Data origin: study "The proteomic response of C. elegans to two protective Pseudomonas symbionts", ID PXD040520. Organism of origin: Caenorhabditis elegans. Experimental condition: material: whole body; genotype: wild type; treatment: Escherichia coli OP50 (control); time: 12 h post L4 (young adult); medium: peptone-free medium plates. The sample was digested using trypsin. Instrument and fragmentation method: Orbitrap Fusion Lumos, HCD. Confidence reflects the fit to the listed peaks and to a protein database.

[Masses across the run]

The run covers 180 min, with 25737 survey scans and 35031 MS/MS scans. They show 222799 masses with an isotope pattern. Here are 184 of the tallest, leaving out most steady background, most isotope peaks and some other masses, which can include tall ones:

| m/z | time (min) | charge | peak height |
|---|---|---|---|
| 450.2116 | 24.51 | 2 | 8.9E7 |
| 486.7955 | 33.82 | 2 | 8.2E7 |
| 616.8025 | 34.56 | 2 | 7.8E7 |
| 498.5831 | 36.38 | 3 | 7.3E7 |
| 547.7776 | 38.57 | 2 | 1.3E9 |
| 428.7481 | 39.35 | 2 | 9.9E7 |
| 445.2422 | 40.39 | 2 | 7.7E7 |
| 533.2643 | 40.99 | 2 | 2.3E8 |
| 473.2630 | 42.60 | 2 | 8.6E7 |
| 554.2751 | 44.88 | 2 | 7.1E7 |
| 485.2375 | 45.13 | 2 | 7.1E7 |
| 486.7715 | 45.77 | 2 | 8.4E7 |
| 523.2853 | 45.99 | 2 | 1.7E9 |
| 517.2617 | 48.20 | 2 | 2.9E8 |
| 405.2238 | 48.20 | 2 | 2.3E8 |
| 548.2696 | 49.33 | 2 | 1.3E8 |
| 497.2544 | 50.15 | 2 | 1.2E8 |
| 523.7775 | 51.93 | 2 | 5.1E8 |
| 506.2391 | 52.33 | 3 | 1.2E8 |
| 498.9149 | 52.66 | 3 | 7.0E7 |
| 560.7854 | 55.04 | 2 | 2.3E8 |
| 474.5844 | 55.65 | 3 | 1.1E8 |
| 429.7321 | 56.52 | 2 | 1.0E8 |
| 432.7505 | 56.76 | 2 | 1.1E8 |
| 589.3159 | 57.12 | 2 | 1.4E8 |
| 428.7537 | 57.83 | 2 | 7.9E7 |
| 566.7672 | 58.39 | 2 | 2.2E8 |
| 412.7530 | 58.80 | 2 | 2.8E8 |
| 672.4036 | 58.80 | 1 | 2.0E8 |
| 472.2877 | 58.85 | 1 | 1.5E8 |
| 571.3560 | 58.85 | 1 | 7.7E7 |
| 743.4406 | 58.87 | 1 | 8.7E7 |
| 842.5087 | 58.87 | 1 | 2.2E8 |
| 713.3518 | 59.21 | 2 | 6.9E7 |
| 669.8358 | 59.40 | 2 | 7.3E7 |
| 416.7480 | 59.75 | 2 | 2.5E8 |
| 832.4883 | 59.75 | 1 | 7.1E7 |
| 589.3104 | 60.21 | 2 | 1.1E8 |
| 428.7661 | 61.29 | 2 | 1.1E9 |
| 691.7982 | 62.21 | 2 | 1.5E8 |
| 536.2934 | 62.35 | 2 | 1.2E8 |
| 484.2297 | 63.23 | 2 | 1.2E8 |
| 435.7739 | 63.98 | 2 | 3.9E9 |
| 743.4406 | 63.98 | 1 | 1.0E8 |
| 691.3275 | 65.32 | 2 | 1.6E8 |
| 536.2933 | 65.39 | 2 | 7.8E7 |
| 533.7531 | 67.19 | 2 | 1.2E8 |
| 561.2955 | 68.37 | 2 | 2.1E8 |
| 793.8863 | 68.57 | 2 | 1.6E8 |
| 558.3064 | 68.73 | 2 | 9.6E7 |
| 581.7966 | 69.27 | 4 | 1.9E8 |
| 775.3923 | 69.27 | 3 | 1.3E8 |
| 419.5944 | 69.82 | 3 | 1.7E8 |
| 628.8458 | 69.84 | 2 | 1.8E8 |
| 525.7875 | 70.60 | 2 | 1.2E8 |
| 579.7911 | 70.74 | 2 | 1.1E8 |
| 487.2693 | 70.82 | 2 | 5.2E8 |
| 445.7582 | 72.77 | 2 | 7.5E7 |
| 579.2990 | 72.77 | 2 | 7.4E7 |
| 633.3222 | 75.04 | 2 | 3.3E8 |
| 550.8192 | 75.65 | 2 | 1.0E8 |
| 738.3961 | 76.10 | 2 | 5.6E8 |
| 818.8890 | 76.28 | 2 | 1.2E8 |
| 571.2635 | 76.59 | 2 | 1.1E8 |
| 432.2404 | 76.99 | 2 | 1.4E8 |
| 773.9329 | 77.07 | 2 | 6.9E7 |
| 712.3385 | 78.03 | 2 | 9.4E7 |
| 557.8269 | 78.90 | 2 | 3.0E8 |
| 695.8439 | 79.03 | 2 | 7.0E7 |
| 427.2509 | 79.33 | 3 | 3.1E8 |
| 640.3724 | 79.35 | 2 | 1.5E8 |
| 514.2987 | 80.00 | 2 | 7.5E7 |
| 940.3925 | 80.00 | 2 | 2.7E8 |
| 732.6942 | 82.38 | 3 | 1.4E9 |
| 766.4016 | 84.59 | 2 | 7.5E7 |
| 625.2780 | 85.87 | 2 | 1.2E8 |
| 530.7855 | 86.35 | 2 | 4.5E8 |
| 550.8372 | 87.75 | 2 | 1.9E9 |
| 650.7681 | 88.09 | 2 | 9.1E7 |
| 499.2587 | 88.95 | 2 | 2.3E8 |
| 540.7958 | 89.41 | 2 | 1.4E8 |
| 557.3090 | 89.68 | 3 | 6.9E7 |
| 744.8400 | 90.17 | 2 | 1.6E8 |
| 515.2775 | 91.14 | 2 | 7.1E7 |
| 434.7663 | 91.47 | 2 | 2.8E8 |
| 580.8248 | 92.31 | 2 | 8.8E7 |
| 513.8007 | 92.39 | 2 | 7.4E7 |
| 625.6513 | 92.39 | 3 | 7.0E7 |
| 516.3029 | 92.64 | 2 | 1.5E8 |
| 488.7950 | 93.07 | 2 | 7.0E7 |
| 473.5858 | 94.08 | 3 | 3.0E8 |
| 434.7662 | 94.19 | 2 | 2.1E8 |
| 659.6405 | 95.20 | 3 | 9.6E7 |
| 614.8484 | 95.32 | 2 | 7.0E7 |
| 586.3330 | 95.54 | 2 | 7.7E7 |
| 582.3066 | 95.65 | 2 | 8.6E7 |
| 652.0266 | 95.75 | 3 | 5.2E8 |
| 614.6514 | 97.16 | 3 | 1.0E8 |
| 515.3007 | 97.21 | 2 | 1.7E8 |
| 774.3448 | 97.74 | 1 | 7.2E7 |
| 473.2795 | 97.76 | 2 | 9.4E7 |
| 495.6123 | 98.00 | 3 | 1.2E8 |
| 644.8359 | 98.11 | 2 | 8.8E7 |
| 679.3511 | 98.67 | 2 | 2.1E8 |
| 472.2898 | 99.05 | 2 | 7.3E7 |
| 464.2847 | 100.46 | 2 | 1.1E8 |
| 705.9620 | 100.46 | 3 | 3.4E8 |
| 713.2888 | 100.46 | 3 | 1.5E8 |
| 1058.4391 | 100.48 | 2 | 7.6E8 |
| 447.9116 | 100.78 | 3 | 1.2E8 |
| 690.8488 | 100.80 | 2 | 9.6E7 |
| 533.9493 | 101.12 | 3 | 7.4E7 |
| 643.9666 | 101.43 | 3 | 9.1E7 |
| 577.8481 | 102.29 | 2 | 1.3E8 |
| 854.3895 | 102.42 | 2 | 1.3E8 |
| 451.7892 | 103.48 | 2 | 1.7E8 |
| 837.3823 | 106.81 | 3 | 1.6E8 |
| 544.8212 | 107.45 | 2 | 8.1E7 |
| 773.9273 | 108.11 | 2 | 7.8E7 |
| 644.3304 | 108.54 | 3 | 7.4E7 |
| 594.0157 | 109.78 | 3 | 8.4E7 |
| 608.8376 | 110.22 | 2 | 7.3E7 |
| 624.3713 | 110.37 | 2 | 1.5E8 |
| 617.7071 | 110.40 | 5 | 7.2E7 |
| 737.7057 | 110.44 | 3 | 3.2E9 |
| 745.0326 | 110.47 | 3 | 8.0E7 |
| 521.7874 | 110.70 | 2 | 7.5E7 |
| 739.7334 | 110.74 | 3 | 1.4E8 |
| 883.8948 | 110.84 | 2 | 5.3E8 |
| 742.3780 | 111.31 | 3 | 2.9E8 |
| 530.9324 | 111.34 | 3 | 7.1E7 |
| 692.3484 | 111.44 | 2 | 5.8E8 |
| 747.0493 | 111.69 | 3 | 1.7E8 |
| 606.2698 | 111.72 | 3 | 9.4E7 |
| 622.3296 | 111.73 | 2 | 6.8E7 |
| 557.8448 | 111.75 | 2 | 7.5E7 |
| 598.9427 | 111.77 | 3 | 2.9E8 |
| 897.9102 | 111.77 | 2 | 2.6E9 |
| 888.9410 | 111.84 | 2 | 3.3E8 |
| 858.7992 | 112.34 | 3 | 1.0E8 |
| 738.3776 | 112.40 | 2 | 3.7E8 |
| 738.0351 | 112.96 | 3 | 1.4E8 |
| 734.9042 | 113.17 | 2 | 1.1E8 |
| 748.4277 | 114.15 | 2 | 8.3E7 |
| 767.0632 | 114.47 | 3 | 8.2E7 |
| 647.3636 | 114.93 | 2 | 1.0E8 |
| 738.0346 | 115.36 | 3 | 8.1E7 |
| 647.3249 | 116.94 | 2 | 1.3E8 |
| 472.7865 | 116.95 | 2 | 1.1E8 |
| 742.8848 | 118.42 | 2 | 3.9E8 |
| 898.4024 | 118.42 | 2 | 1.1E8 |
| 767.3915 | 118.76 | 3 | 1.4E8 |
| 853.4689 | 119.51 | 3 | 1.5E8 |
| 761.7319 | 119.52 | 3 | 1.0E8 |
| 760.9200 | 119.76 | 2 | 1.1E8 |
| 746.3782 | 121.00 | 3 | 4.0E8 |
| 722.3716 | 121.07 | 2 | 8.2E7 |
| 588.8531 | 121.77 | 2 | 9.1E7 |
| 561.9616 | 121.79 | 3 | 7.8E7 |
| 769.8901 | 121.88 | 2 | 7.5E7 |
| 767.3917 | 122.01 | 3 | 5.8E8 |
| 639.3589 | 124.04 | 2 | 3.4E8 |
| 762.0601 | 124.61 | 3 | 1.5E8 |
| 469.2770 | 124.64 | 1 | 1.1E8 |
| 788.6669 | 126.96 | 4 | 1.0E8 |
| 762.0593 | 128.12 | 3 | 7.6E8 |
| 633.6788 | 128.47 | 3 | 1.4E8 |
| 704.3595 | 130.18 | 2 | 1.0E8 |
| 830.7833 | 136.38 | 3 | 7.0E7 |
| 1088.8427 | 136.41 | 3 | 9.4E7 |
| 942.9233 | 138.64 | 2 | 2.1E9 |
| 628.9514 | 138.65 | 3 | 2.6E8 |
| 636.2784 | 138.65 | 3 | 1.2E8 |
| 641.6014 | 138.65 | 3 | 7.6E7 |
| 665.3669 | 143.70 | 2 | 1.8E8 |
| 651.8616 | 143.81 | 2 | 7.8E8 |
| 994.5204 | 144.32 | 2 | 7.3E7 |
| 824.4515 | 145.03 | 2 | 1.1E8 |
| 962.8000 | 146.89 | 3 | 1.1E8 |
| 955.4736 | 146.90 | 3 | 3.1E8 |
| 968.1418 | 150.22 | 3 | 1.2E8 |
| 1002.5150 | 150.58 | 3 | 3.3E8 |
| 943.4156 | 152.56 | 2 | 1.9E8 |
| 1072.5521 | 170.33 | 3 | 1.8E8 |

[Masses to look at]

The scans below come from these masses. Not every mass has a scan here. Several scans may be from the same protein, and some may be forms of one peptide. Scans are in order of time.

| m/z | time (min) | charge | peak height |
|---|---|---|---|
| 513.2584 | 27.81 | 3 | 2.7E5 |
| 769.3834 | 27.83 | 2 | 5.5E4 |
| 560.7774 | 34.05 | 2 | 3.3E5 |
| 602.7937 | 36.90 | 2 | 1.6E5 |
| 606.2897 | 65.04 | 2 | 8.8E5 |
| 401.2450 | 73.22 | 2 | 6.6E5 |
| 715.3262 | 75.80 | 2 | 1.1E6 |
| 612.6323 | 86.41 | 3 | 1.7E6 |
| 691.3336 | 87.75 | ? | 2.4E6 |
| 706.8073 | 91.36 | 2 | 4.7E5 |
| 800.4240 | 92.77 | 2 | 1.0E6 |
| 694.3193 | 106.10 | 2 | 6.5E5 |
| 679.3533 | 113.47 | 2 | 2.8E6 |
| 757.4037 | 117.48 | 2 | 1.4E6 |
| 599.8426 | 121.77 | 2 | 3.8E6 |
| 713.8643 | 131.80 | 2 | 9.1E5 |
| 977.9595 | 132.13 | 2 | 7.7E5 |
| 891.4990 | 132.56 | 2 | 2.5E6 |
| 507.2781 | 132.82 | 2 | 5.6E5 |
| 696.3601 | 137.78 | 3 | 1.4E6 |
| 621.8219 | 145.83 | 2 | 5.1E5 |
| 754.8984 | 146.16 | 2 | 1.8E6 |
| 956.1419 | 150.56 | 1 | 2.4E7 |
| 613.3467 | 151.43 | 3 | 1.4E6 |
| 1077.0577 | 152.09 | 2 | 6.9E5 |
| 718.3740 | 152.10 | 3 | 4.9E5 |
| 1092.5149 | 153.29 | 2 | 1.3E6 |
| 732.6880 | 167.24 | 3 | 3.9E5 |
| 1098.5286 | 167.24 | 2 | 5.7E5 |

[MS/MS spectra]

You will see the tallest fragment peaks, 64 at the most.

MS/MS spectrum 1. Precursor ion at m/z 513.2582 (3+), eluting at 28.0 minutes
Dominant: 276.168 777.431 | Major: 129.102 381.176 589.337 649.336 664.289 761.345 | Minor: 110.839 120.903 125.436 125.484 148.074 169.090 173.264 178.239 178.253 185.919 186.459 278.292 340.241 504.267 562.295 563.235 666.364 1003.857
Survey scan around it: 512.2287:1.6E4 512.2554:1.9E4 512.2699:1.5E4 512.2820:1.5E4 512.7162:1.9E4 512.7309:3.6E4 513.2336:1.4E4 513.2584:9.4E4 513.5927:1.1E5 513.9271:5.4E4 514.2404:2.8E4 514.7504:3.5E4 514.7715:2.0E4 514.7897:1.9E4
Rank 1: RELYSKPTN(+0.98)GDTR
Confidence in the match: 0.85
What each peak is:
  276.17 y2
  777.43 b6
  761.35 y7
  381.18 y7++
  649.34 b5
  664.29 y6
  562.30 b4
  563.24 y5

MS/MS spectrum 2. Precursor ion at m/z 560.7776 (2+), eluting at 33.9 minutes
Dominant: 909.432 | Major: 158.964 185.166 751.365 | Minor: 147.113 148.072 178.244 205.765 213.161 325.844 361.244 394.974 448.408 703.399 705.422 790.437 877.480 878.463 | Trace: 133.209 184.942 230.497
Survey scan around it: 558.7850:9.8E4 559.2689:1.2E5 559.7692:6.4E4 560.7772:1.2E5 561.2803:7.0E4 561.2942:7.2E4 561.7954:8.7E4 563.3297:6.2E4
Rank 1: GGESSNEVTLK
Confidence in the match: 0.99
What each peak is:
  877.48 y8
  790.44 y7
  703.40 y6
  361.24 y3
  147.11 y1

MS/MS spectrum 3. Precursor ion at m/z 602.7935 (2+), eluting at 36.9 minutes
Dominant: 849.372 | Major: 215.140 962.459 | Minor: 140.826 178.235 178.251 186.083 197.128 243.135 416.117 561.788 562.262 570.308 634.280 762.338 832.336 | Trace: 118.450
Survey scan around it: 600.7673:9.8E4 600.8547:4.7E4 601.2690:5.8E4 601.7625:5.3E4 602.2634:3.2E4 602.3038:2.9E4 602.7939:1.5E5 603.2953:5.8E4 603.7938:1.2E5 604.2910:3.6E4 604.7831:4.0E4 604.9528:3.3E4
Rank 1: EIISQNEESR
Confidence in the match: 0.90
What each peak is:
  849.37 y7
  962.46 y8
  215.14 a2
  762.34 y6
  634.28 y5
  243.14 b2

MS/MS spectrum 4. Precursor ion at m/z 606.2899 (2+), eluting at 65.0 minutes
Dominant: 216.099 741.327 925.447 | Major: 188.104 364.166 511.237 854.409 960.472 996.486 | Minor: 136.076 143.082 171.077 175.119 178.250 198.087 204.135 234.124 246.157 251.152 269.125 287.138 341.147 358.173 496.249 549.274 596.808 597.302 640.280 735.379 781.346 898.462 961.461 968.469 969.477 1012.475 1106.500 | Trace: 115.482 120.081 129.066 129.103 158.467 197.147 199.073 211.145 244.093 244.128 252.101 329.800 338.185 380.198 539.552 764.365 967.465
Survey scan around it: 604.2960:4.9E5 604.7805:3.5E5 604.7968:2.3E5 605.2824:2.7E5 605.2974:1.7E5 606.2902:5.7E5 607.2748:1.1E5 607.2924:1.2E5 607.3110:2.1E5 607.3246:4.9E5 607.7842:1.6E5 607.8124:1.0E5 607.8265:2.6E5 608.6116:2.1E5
Rank 1: NTAAITEFC(+57.02)GK
Confidence in the match: 0.99
What each peak is:
  741.33 y6
  216.10 b2
  925.45 y8
  996.49 y9
  854.41 y7
  511.24 y4
  364.17 y3
  188.10 a2
  287.14 b3
  640.28 y5
  269.13 b3-H2O
  549.27 y10++
  358.17 b4
  198.09 b2-H2O
  204.14 y2
  341.15 b4-NH3
  143.08 int. AA
  199.07 b2-NH3
  129.10 y1-H2O
  244.13 int. TAA
  120.08 Imm-F

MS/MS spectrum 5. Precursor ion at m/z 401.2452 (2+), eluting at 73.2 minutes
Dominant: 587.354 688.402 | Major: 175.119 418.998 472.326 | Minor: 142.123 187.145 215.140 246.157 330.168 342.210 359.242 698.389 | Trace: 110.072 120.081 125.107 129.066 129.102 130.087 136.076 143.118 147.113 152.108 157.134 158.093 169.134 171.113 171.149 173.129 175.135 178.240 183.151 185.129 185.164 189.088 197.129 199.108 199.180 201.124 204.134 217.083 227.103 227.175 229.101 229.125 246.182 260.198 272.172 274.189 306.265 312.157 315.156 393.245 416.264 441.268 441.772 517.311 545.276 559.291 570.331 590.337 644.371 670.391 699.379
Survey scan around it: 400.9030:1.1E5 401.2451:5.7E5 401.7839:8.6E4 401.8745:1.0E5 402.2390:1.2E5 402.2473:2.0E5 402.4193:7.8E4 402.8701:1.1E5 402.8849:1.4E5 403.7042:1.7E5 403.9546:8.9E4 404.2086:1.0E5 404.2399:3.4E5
Rank 1: LTDLLAR
Confidence in the match: 0.99
What each peak is:
  587.35 y5
  688.40 y6
  472.33 y4
  175.12 y1
  187.15 a2
  359.24 y3
  215.14 b2
  330.17 b3
  246.16 y2
  312.16 b3-H2O
  197.13 b2-H2O
  670.39 y6-H2O
  158.09 y1-NH3
  199.18 int. LL-CO
  570.33 y5-NH3
  185.13 int. LA
  217.08 int. TD
  227.18 int. LL
  157.13 int. LA-CO
  189.09 int. TD-CO

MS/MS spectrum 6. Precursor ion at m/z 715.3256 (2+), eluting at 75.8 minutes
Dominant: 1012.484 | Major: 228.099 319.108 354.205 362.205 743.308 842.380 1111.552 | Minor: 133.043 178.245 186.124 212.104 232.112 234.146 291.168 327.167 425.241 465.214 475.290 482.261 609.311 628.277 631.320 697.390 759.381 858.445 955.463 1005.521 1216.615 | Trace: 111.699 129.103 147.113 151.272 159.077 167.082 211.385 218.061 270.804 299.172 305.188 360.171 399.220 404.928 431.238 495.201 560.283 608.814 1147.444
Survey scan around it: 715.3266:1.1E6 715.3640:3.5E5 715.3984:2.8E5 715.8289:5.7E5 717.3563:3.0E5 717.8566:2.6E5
Rank 1: TGC(+57.02)VGLVDYC(+57.02)ASK
Confidence in the match: 0.99
What each peak is:
  1012.48 y9
  319.11 b3
  1111.55 y10
  842.38 y7
  743.31 y6
  133.04 Imm-C(cam)
  234.15 y2
  628.28 y5
  465.21 y4
  955.46 y8
  305.19 y3
  129.10 y1-H2O
  218.06 int. GC(+57.02)
  147.11 y1
  159.08 b2

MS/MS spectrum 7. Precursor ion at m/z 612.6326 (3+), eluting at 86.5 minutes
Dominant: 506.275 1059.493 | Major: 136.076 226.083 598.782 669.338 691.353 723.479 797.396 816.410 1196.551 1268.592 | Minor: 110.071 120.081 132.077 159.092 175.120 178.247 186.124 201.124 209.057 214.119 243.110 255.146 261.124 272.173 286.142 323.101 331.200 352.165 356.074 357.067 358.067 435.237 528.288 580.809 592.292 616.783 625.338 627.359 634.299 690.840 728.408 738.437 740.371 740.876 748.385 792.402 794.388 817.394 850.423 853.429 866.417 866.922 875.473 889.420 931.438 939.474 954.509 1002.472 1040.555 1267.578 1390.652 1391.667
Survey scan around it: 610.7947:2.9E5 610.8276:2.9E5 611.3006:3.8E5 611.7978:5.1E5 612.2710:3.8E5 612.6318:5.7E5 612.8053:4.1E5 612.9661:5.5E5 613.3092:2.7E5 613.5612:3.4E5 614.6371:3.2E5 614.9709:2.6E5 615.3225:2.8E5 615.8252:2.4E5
Rank 1: NQNVIAHGADFYAYPR
Confidence in the match: 0.99
What each peak is:
  1059.49 y9
  506.28 y4
  598.78 y10++
  669.34 y5
  816.41 y6
  797.40 y14++
  1196.55 y10
  136.08 Imm-Y
  226.08 b2-NH3
  1268.59 y11 13C
  1267.58 y11
  690.84 y12++
  120.08 Imm-F
  435.24 y3
  1002.47 y8
  931.44 y7
  272.17 y2
  634.30 y11++
  243.11 b2
  740.88 y13++ 13C
  110.07 Imm-H
  175.12 y1
  740.37 y13++
  214.12 int. NV
  817.39 b8-NH3
  255.15 y2-NH3
  186.12 int. NV-CO
  261.12 int. YP

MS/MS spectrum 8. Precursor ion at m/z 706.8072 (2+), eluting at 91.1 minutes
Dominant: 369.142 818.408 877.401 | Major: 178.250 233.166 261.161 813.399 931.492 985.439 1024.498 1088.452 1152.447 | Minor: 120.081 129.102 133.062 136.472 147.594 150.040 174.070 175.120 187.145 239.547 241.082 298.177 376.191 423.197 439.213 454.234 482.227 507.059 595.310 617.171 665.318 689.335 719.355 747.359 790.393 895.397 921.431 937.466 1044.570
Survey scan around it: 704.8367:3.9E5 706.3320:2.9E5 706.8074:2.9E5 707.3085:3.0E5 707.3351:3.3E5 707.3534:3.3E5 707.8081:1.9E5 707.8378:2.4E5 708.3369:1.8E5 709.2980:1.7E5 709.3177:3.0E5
Rank 1: LFDC(+57.02)PDELM(+15.99)EK
Confidence in the match: 0.99
What each peak is:
  877.40 y7
  813.40 y7-CH4SO
  233.17 a2
  1152.45 y9
  261.16 b2
  120.08 Imm-F
  129.10 y1-H2O
  376.19 b3
  423.20 y3
  665.32 y5

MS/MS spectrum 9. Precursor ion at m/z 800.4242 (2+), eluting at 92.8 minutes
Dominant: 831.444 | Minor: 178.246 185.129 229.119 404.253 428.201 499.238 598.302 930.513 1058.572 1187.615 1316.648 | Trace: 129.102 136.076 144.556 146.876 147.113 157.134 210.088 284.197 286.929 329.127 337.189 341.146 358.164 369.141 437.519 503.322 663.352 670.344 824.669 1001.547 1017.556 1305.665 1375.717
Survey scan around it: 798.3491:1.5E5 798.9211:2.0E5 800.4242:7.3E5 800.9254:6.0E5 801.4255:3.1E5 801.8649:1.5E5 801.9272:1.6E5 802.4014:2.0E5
Rank 1: ALVEEGAVPAC(+57.02)VAVSK
Confidence in the match: 0.99
What each peak is:
  831.44 y8
  1058.57 y11
  185.13 b2
  930.51 y9
  499.24 int. PAC(+57.02)VA
  1316.65 y13
  598.30 int. PAC(+57.02)VAV
  229.12 int. VE
  1187.62 y12
  404.25 y4
  428.20 int. VPAC(+57.02)
  1001.55 y10
  284.20 b3
  329.13 int. PAC(+57.02)
  663.35 y6
  157.13 a2
  670.34 b7
  358.16 int. VEE
  147.11 y1
  503.32 y5
  129.10 y1-H2O

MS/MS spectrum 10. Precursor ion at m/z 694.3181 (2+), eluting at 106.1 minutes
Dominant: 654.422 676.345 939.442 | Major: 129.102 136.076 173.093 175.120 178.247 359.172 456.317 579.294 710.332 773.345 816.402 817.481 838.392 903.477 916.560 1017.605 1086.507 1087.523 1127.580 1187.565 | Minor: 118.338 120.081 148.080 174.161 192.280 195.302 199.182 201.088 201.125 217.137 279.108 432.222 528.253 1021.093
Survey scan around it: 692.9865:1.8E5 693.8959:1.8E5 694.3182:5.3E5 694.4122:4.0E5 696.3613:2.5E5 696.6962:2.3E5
Rank 1: AETFTQMFQER
Confidence in the match: 0.99
What each peak is:
  939.44 y7
  710.33 y5
  173.09 a2
  1086.51 y8
  838.39 y6
  579.29 y4
  1187.57 y9
  175.12 y1
  201.09 b2
  432.22 y3
  120.08 Imm-F

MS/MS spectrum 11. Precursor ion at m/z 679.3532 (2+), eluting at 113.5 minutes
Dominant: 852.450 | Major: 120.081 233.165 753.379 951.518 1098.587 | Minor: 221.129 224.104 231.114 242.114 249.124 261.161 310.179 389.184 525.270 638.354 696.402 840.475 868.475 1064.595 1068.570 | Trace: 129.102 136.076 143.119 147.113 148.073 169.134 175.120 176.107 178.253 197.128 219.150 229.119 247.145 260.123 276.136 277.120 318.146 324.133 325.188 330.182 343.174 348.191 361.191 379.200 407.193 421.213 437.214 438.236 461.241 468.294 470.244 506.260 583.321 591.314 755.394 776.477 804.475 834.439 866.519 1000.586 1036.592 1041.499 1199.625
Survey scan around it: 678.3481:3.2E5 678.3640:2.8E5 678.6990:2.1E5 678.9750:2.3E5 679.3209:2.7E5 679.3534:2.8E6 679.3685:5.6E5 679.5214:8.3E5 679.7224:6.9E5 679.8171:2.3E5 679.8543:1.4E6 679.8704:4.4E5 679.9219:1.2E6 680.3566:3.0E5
Rank 1: ASTFVVDLSQYK
Confidence in the match: 0.99
What each peak is:
  852.45 y7
  951.52 y8
  753.38 y6
  120.08 Imm-F
  1098.59 y9
  242.11 b3-H2O
  221.13 int. TF-CO
  525.27 y4
  638.35 y5
  249.12 int. TF
  310.18 y2
  389.18 b4-H2O
  231.11 int. TF-H2O
  438.24 y3
  1199.63 y10
  129.10 y1-H2O
  591.31 y10-H2O++
  136.08 Imm-Y
  330.18 int. TFV-H2O
  260.12 b3
  348.19 int. TFV
  461.24 int. FVVD
  506.26 b5
  421.21 y3-NH3
  247.15 int. FV
  219.15 int. FV-CO
  379.20 a4
  229.12 int. DL
  407.19 b4
  834.44 y7-H2O
  147.11 y1

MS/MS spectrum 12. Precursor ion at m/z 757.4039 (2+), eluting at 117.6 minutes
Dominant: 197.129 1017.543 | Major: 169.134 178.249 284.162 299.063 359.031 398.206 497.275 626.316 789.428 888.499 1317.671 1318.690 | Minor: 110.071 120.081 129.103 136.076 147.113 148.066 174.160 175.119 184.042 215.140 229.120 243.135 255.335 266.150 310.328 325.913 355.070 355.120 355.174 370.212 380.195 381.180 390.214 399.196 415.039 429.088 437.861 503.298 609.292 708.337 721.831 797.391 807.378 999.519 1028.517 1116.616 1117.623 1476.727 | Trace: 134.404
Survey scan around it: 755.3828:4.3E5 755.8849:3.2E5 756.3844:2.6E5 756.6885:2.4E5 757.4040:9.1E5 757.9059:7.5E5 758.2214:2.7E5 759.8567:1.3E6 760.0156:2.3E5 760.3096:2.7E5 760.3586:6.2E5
Rank 1: unidentified

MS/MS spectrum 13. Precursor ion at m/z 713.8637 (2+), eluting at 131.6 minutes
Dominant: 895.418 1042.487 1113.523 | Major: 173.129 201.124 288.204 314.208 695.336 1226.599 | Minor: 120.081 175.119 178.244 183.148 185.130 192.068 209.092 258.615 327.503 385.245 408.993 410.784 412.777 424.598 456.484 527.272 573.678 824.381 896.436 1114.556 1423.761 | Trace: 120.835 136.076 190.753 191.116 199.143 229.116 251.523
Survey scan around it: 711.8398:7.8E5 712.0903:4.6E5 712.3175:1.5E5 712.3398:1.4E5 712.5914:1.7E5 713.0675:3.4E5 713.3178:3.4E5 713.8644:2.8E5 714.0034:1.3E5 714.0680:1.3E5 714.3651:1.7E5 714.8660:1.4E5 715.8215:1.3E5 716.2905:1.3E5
Rank 1: SLLAFAEYEDLR
Confidence in the match: 0.99
What each peak is:
  1042.49 y8
  1113.52 y9
  895.42 y7
  201.12 b2
  288.20 y2
  314.21 b3
  695.34 y5
  173.13 a2
  1226.60 y10
  824.38 y6
  385.25 b4
  120.08 Imm-F
  175.12 y1
  185.13 int. LA
  136.08 Imm-Y

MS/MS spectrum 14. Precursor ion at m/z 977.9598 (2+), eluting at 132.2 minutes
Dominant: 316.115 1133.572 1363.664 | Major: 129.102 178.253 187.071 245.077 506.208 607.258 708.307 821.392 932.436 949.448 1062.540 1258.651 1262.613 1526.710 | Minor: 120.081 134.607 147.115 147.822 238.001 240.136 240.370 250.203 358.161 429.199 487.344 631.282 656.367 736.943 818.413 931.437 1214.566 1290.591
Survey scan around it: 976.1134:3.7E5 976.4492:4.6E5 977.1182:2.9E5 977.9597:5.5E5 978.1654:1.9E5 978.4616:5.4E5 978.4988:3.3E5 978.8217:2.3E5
Rank 1: ADELYTEALQLTTDEDK
Confidence in the match: 0.99
What each peak is:
  1363.66 y12
  316.12 b3
  1133.57 y10
  821.39 y7
  1062.54 y9
  1262.61 y11
  708.31 y6
  607.26 y5
  129.10 y1-H2O
  949.45 y8
  187.07 b2
  506.21 y4
  245.08 int. DE
  358.16 int. DEL
  429.20 b4
  931.44 y8-H2O
  147.12 y1

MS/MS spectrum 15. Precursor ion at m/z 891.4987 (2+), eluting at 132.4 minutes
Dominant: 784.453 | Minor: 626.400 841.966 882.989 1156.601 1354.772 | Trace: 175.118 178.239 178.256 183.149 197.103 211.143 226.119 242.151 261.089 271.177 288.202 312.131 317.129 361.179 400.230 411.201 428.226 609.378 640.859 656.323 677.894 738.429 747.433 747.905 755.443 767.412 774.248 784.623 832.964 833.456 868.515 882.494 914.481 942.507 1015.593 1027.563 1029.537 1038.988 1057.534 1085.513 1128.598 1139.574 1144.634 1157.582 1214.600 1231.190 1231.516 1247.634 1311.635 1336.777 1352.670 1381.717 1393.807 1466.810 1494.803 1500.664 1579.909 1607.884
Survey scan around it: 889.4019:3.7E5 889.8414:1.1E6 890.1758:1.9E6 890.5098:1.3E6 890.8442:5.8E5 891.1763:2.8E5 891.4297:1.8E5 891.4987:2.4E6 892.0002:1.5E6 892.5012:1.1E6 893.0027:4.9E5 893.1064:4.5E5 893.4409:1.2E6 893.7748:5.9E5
Rank 1: unknown

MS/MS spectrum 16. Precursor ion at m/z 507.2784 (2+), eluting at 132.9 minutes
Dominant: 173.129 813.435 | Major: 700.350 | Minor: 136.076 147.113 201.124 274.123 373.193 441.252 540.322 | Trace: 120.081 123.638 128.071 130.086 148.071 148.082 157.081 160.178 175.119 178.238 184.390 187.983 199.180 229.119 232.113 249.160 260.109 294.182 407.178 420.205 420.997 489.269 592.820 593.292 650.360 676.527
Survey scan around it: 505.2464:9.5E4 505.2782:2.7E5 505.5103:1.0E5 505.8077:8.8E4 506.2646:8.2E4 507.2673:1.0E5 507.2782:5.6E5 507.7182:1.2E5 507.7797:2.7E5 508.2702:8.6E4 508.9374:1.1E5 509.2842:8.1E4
Rank 1: SLLC(+57.02)VFFK
Confidence in the match: 0.99
What each peak is:
  173.13 a2
  813.44 y6
  700.35 y5
  201.12 b2
  441.25 y3
  373.19 int. LC(+57.02)V
  274.12 int. LC(+57.02)
  147.11 y1
  540.32 y4
  407.18 int. C(+57.02)VF
  294.18 y2
  260.11 int. C(+57.02)V
  130.09 y1-NH3
  232.11 int. C(+57.02)V-CO
  120.08 Imm-F

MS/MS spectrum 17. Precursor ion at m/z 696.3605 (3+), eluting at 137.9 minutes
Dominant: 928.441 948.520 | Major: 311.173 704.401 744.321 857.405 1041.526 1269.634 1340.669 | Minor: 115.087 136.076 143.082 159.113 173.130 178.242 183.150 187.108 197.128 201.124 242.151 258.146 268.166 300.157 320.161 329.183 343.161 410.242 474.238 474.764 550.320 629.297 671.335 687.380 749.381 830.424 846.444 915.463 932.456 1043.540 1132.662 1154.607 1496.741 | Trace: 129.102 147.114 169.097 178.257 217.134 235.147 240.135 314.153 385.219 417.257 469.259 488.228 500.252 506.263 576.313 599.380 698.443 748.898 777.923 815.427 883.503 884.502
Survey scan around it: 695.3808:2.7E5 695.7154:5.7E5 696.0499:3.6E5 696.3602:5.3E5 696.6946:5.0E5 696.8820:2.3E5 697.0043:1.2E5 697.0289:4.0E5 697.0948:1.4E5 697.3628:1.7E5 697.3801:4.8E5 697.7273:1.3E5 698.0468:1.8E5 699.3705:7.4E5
Rank 1: AAVSVYGVADLLALDEDTHK
Confidence in the match: 0.99
What each peak is:
  928.44 y8
  1041.53 y9
  1340.67 y12
  857.41 y7
  311.17 b4-H2O
  744.32 y6
  1269.63 y11
  136.08 Imm-Y
  1154.61 y10
  1496.74 y14
  320.16 int. VYG
  629.30 y5
  143.08 b2
  242.15 b3
  329.18 b4
  258.15 int. AVS
  300.16 int. ADL
  830.42 y15++
  187.11 int. VS
  410.24 b5-H2O
  343.16 int. GVAD
  159.11 int. VS-CO
  115.09 a2
  915.46 b10-H2O
  240.14 int. AVS-H2O
  385.22 y3
  129.10 y1-H2O
  500.25 y4
  169.10 int. VS-H2O
  147.11 y1

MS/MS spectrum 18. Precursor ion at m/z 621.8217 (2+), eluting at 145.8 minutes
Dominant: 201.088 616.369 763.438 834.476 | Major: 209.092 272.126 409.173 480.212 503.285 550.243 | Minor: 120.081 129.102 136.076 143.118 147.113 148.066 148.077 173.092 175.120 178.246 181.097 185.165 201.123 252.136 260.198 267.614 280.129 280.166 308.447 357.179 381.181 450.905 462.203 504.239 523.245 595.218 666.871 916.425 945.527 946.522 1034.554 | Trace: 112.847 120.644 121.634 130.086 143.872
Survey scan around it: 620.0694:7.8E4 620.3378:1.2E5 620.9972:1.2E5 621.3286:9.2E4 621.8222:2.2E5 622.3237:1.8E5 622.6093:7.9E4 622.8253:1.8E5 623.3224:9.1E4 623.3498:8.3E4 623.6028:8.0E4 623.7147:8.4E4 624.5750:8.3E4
Rank 1: (-17.03)-QPAEAFLNELK
Confidence in the match: 0.99
What each peak is:
  763.44 y6
  834.48 y7
  201.09 int. AE
  616.37 y5
  409.17 b4
  503.29 y4
  272.13 int. AEA
  480.21 b5
  209.09 b2
  357.18 int. LNE
  120.08 Imm-F
  252.14 a3
  147.11 y1
  260.20 y2
  1034.55 y9
  381.18 a4
  462.20 b5-H2O
  173.09 int. AE-CO
  181.10 a2
  280.13 b3
  129.10 y1-H2O
  130.09 y1-NH3

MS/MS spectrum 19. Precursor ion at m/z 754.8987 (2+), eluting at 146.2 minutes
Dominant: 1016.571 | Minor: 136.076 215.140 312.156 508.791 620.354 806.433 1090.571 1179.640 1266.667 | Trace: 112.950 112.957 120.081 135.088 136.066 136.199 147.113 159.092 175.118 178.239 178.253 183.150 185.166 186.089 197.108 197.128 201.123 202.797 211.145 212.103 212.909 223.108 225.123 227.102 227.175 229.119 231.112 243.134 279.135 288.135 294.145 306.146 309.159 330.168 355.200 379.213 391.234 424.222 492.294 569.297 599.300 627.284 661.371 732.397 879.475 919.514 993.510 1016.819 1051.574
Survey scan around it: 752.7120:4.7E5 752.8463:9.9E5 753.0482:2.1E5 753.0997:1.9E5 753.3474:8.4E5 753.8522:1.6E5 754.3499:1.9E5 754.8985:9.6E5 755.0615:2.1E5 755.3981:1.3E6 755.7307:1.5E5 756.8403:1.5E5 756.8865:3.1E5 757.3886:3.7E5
Rank 1: EISYPLWQLGFR
Confidence in the match: 0.99
What each peak is:
  1016.57 y8
  1266.67 y10
  215.14 a2
  806.43 y6
  312.16 b3-H2O
  508.79 y8++
  136.08 Imm-Y
  1179.64 y9
  620.35 y5
  492.29 y4
  379.21 y3
  919.51 y7
  183.15 int. PL-CO
  243.13 b2
  225.12 b2-H2O
  120.08 Imm-F
  330.17 b3
  159.09 Imm-W
  175.12 y1
  211.15 int. PL
  201.12 int. IS

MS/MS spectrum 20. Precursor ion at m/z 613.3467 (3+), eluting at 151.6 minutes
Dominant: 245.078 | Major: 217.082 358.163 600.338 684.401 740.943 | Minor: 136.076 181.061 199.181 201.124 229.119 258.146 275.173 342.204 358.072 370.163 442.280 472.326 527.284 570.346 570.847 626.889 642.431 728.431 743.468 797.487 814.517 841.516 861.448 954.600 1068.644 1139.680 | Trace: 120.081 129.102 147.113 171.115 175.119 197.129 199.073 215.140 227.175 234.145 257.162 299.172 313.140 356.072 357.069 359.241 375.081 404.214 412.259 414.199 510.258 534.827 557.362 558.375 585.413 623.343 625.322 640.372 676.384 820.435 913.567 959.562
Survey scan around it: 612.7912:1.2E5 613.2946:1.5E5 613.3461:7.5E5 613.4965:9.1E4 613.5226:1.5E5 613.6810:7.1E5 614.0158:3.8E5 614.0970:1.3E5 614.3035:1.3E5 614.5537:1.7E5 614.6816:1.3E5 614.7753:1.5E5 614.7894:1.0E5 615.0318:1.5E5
Rank 1: DELLDIANLLKPVEQK
Confidence in the match: 0.99
What each peak is:
  245.08 b2
  217.08 a2
  600.34 y5
  684.40 y12++
  358.16 b3
  740.94 y13++
  841.52 y7
  797.49 y14++
  728.43 y6
  1139.68 y10
  570.85 y10++ 13C
  1068.64 y9
  570.35 y10++
  201.12 int. LD-CO
  626.89 y11++
  342.20 int. LLD
  199.18 int. LL-CO
  229.12 int. LD
  954.60 y8
  275.17 y2
  258.15 y2-NH3
  534.83 y9++
  227.18 int. LL
  147.11 y1
  299.17 int. IAN
  129.10 y1-H2O
  257.16 y2-H2O
  404.21 y3
  197.13 int. PV
  414.20 int. DIAN
  412.26 y7-H2O++

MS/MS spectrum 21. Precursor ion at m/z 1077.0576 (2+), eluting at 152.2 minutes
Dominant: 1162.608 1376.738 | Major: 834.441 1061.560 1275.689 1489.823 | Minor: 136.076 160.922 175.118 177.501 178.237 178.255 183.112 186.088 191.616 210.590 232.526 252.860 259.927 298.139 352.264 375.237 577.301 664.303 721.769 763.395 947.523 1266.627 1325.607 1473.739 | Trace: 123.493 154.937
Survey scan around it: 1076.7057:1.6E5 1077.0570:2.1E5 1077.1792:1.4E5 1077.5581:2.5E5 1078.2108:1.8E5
Rank 1: ANYDSLLTLTNLASVSDSIR
Confidence in the match: 0.99
What each peak is:
  1162.61 y11
  1376.74 y13
  1489.82 y14
  1275.69 y12
  1061.56 y10
  834.44 y8
  375.24 y3
  763.40 y7
  947.52 y9
  577.30 y5
  186.09 b2
  664.30 b6
  136.08 Imm-Y
  175.12 y1

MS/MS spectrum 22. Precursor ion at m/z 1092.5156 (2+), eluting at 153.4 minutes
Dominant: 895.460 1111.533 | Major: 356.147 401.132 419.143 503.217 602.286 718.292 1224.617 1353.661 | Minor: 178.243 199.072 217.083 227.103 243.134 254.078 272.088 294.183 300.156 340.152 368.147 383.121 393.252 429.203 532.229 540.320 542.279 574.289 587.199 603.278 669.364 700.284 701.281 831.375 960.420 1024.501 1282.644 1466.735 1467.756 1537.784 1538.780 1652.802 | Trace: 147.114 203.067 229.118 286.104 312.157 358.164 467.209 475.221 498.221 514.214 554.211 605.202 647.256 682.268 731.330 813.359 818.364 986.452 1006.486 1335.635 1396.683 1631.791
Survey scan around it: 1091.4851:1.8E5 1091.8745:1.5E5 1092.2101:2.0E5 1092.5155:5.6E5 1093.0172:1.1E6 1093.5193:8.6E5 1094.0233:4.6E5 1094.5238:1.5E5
Rank 1: DSSEIDALEISEPEEFVFK
Confidence in the match: 0.99
What each peak is:
  895.46 y7
  1111.53 y9
  1224.62 y10
  1353.66 y11
  356.15 int. EPE
  401.13 b4-H2O
  419.14 b4
  718.29 b7
  503.22 int. PEEF
  602.29 int. PEEFV
  540.32 y4
  272.09 b3-H2O
  1652.80 y14
  1024.50 y8
  1466.74 y12
  669.36 y5
  294.18 y2
  217.08 int. SE
  700.28 b7-H2O
  1538.78 y13 13C
  199.07 int. SE-H2O
  532.23 b5
  960.42 b9
  300.16 int. IDA
  831.38 b8
  393.25 y3
  227.10 int. EP
  340.15 int. EID-H2O
  243.13 int. EI
  1537.78 y13
  203.07 b2
  813.36 b8-H2O
  229.12 int. ID
  1006.49 y8-H2O
  358.16 int. EID
  647.26 b6
  147.11 y1
  514.21 b5-H2O

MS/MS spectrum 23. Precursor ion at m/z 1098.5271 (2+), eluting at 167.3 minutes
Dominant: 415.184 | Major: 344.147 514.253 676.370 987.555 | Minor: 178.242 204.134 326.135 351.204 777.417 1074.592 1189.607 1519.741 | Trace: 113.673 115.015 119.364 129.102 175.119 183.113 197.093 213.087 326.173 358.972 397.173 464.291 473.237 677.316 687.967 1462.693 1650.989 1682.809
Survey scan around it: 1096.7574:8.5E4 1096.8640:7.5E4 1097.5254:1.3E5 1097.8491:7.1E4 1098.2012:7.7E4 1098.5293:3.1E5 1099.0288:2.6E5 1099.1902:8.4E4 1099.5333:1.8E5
Rank 1: (+42.01)-ATEAVYGSWDSPITPDLFGK
Confidence in the match: 0.99
What each peak is:
  415.18 b4
  676.37 y6
  514.25 b5
  344.15 b3
  987.56 y9
  777.42 y7
  1074.59 y10
  326.14 b3-H2O
  1519.74 y14
  204.13 y2
  1189.61 y11
  351.20 y3
  1682.81 y15
  326.17 int. PDL
  464.29 y4
  677.32 b6
  397.17 b4-H2O
  213.09 int. PD
  197.09 b2-H2O
  129.10 y1-H2O

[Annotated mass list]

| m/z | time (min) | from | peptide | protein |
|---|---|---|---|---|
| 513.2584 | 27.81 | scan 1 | RELYSKPTN(+0.98)GDTR | dpf-4 |
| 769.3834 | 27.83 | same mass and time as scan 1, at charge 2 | RELYSKPTN(+0.98)GDTR | dpf-4 |
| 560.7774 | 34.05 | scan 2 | GGESSNEVTLK | dpf-4 |
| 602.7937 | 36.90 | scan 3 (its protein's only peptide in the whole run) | EIISQNEESR | itr-1 (rests on one peptide) |
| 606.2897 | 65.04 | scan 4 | NTAAITEFC(+57.02)GK | mif-2 |
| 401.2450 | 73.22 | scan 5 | LTDLLAR | mif-2 |
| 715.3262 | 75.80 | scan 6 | TGC(+57.02)VGLVDYC(+57.02)ASK | dhs-19 |
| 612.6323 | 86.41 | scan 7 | NQNVIAHGADFYAYPR | dpf-4 |
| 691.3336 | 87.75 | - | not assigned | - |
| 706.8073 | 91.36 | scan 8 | LFDC(+57.02)PDELM(+15.99)EK | dhs-19 |
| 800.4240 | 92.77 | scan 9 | ALVEEGAVPAC(+57.02)VAVSK | unc-45 |
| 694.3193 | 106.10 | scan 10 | AETFTQMFQER | ncbp-1 |
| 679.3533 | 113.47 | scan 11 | ASTFVVDLSQYK | dhs-19 |
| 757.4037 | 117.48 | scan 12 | not assigned | - |
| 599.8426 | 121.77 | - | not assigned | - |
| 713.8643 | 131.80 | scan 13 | SLLAFAEYEDLR | unc-45 |
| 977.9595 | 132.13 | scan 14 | ADELYTEALQLTTDEDK | unc-45 |
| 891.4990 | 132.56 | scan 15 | not assigned | - |
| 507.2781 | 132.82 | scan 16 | SLLC(+57.02)VFFK | F27D4.4 |
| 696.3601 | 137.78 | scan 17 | AAVSVYGVADLLALDEDTHK | dpf-4 |
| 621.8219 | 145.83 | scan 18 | (-17.03)-QPAEAFLNELK | ncbp-1 |
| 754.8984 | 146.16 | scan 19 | EISYPLWQLGFR | dpf-4 |
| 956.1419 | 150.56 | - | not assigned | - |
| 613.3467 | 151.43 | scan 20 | DELLDIANLLKPVEQK | F27D4.4 |
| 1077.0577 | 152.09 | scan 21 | ANYDSLLTLTNLASVSDSIR | unc-45 |
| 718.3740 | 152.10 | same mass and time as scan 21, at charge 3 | ANYDSLLTLTNLASVSDSIR | unc-45 |
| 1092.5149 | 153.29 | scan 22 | DSSEIDALEISEPEEFVFK | dpf-4 |
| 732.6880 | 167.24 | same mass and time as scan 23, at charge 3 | (+42.01)-ATEAVYGSWDSPITPDLFGK | dpf-4 |
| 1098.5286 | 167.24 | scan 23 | (+42.01)-ATEAVYGSWDSPITPDLFGK | dpf-4 |

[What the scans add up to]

- Scans 1, 2, 7, 17, 19, 22 and 23: 7 peptides of Peptidase S9 prolyl oligopeptidase catalytic domain-containing protein (dpf-4, Q19086). These scans cover residues 2-21, 49-61, 158-173, 205-215, 266-277, 358-376 and 508-527 of its 643 residues.
- Scans 4 and 5: 2 peptides of MIF-like protein mif-2 (mif-2, Q18785). These scans cover residues 23-29 and 76-86 of its 120 residues.
- Scans 6, 8 and 11: 3 peptides of DeHydrogenases, Short chain (dhs-19, Q22392). These scans cover residues 90-101, 132-142 and 180-192 of its 307 residues.
- Scans 9, 13, 14 and 21: 4 peptides of UNC-45 (unc-45, G5EG62). These scans cover residues 27-43, 641-656, 669-680 and 748-767 of its 961 residues.
- Scans 10 and 18: 2 peptides of Nuclear cap-binding protein subunit 1 (ncbp-1, O01763). These scans cover residues 502-523 of its 798 residues.
- Scans 16 and 20: 2 peptides of Zinc finger CCCH domain-containing protein 15 homolog (F27D4.4, Q93618). These scans cover residues 69-84 and 93-100 of its 374 residues.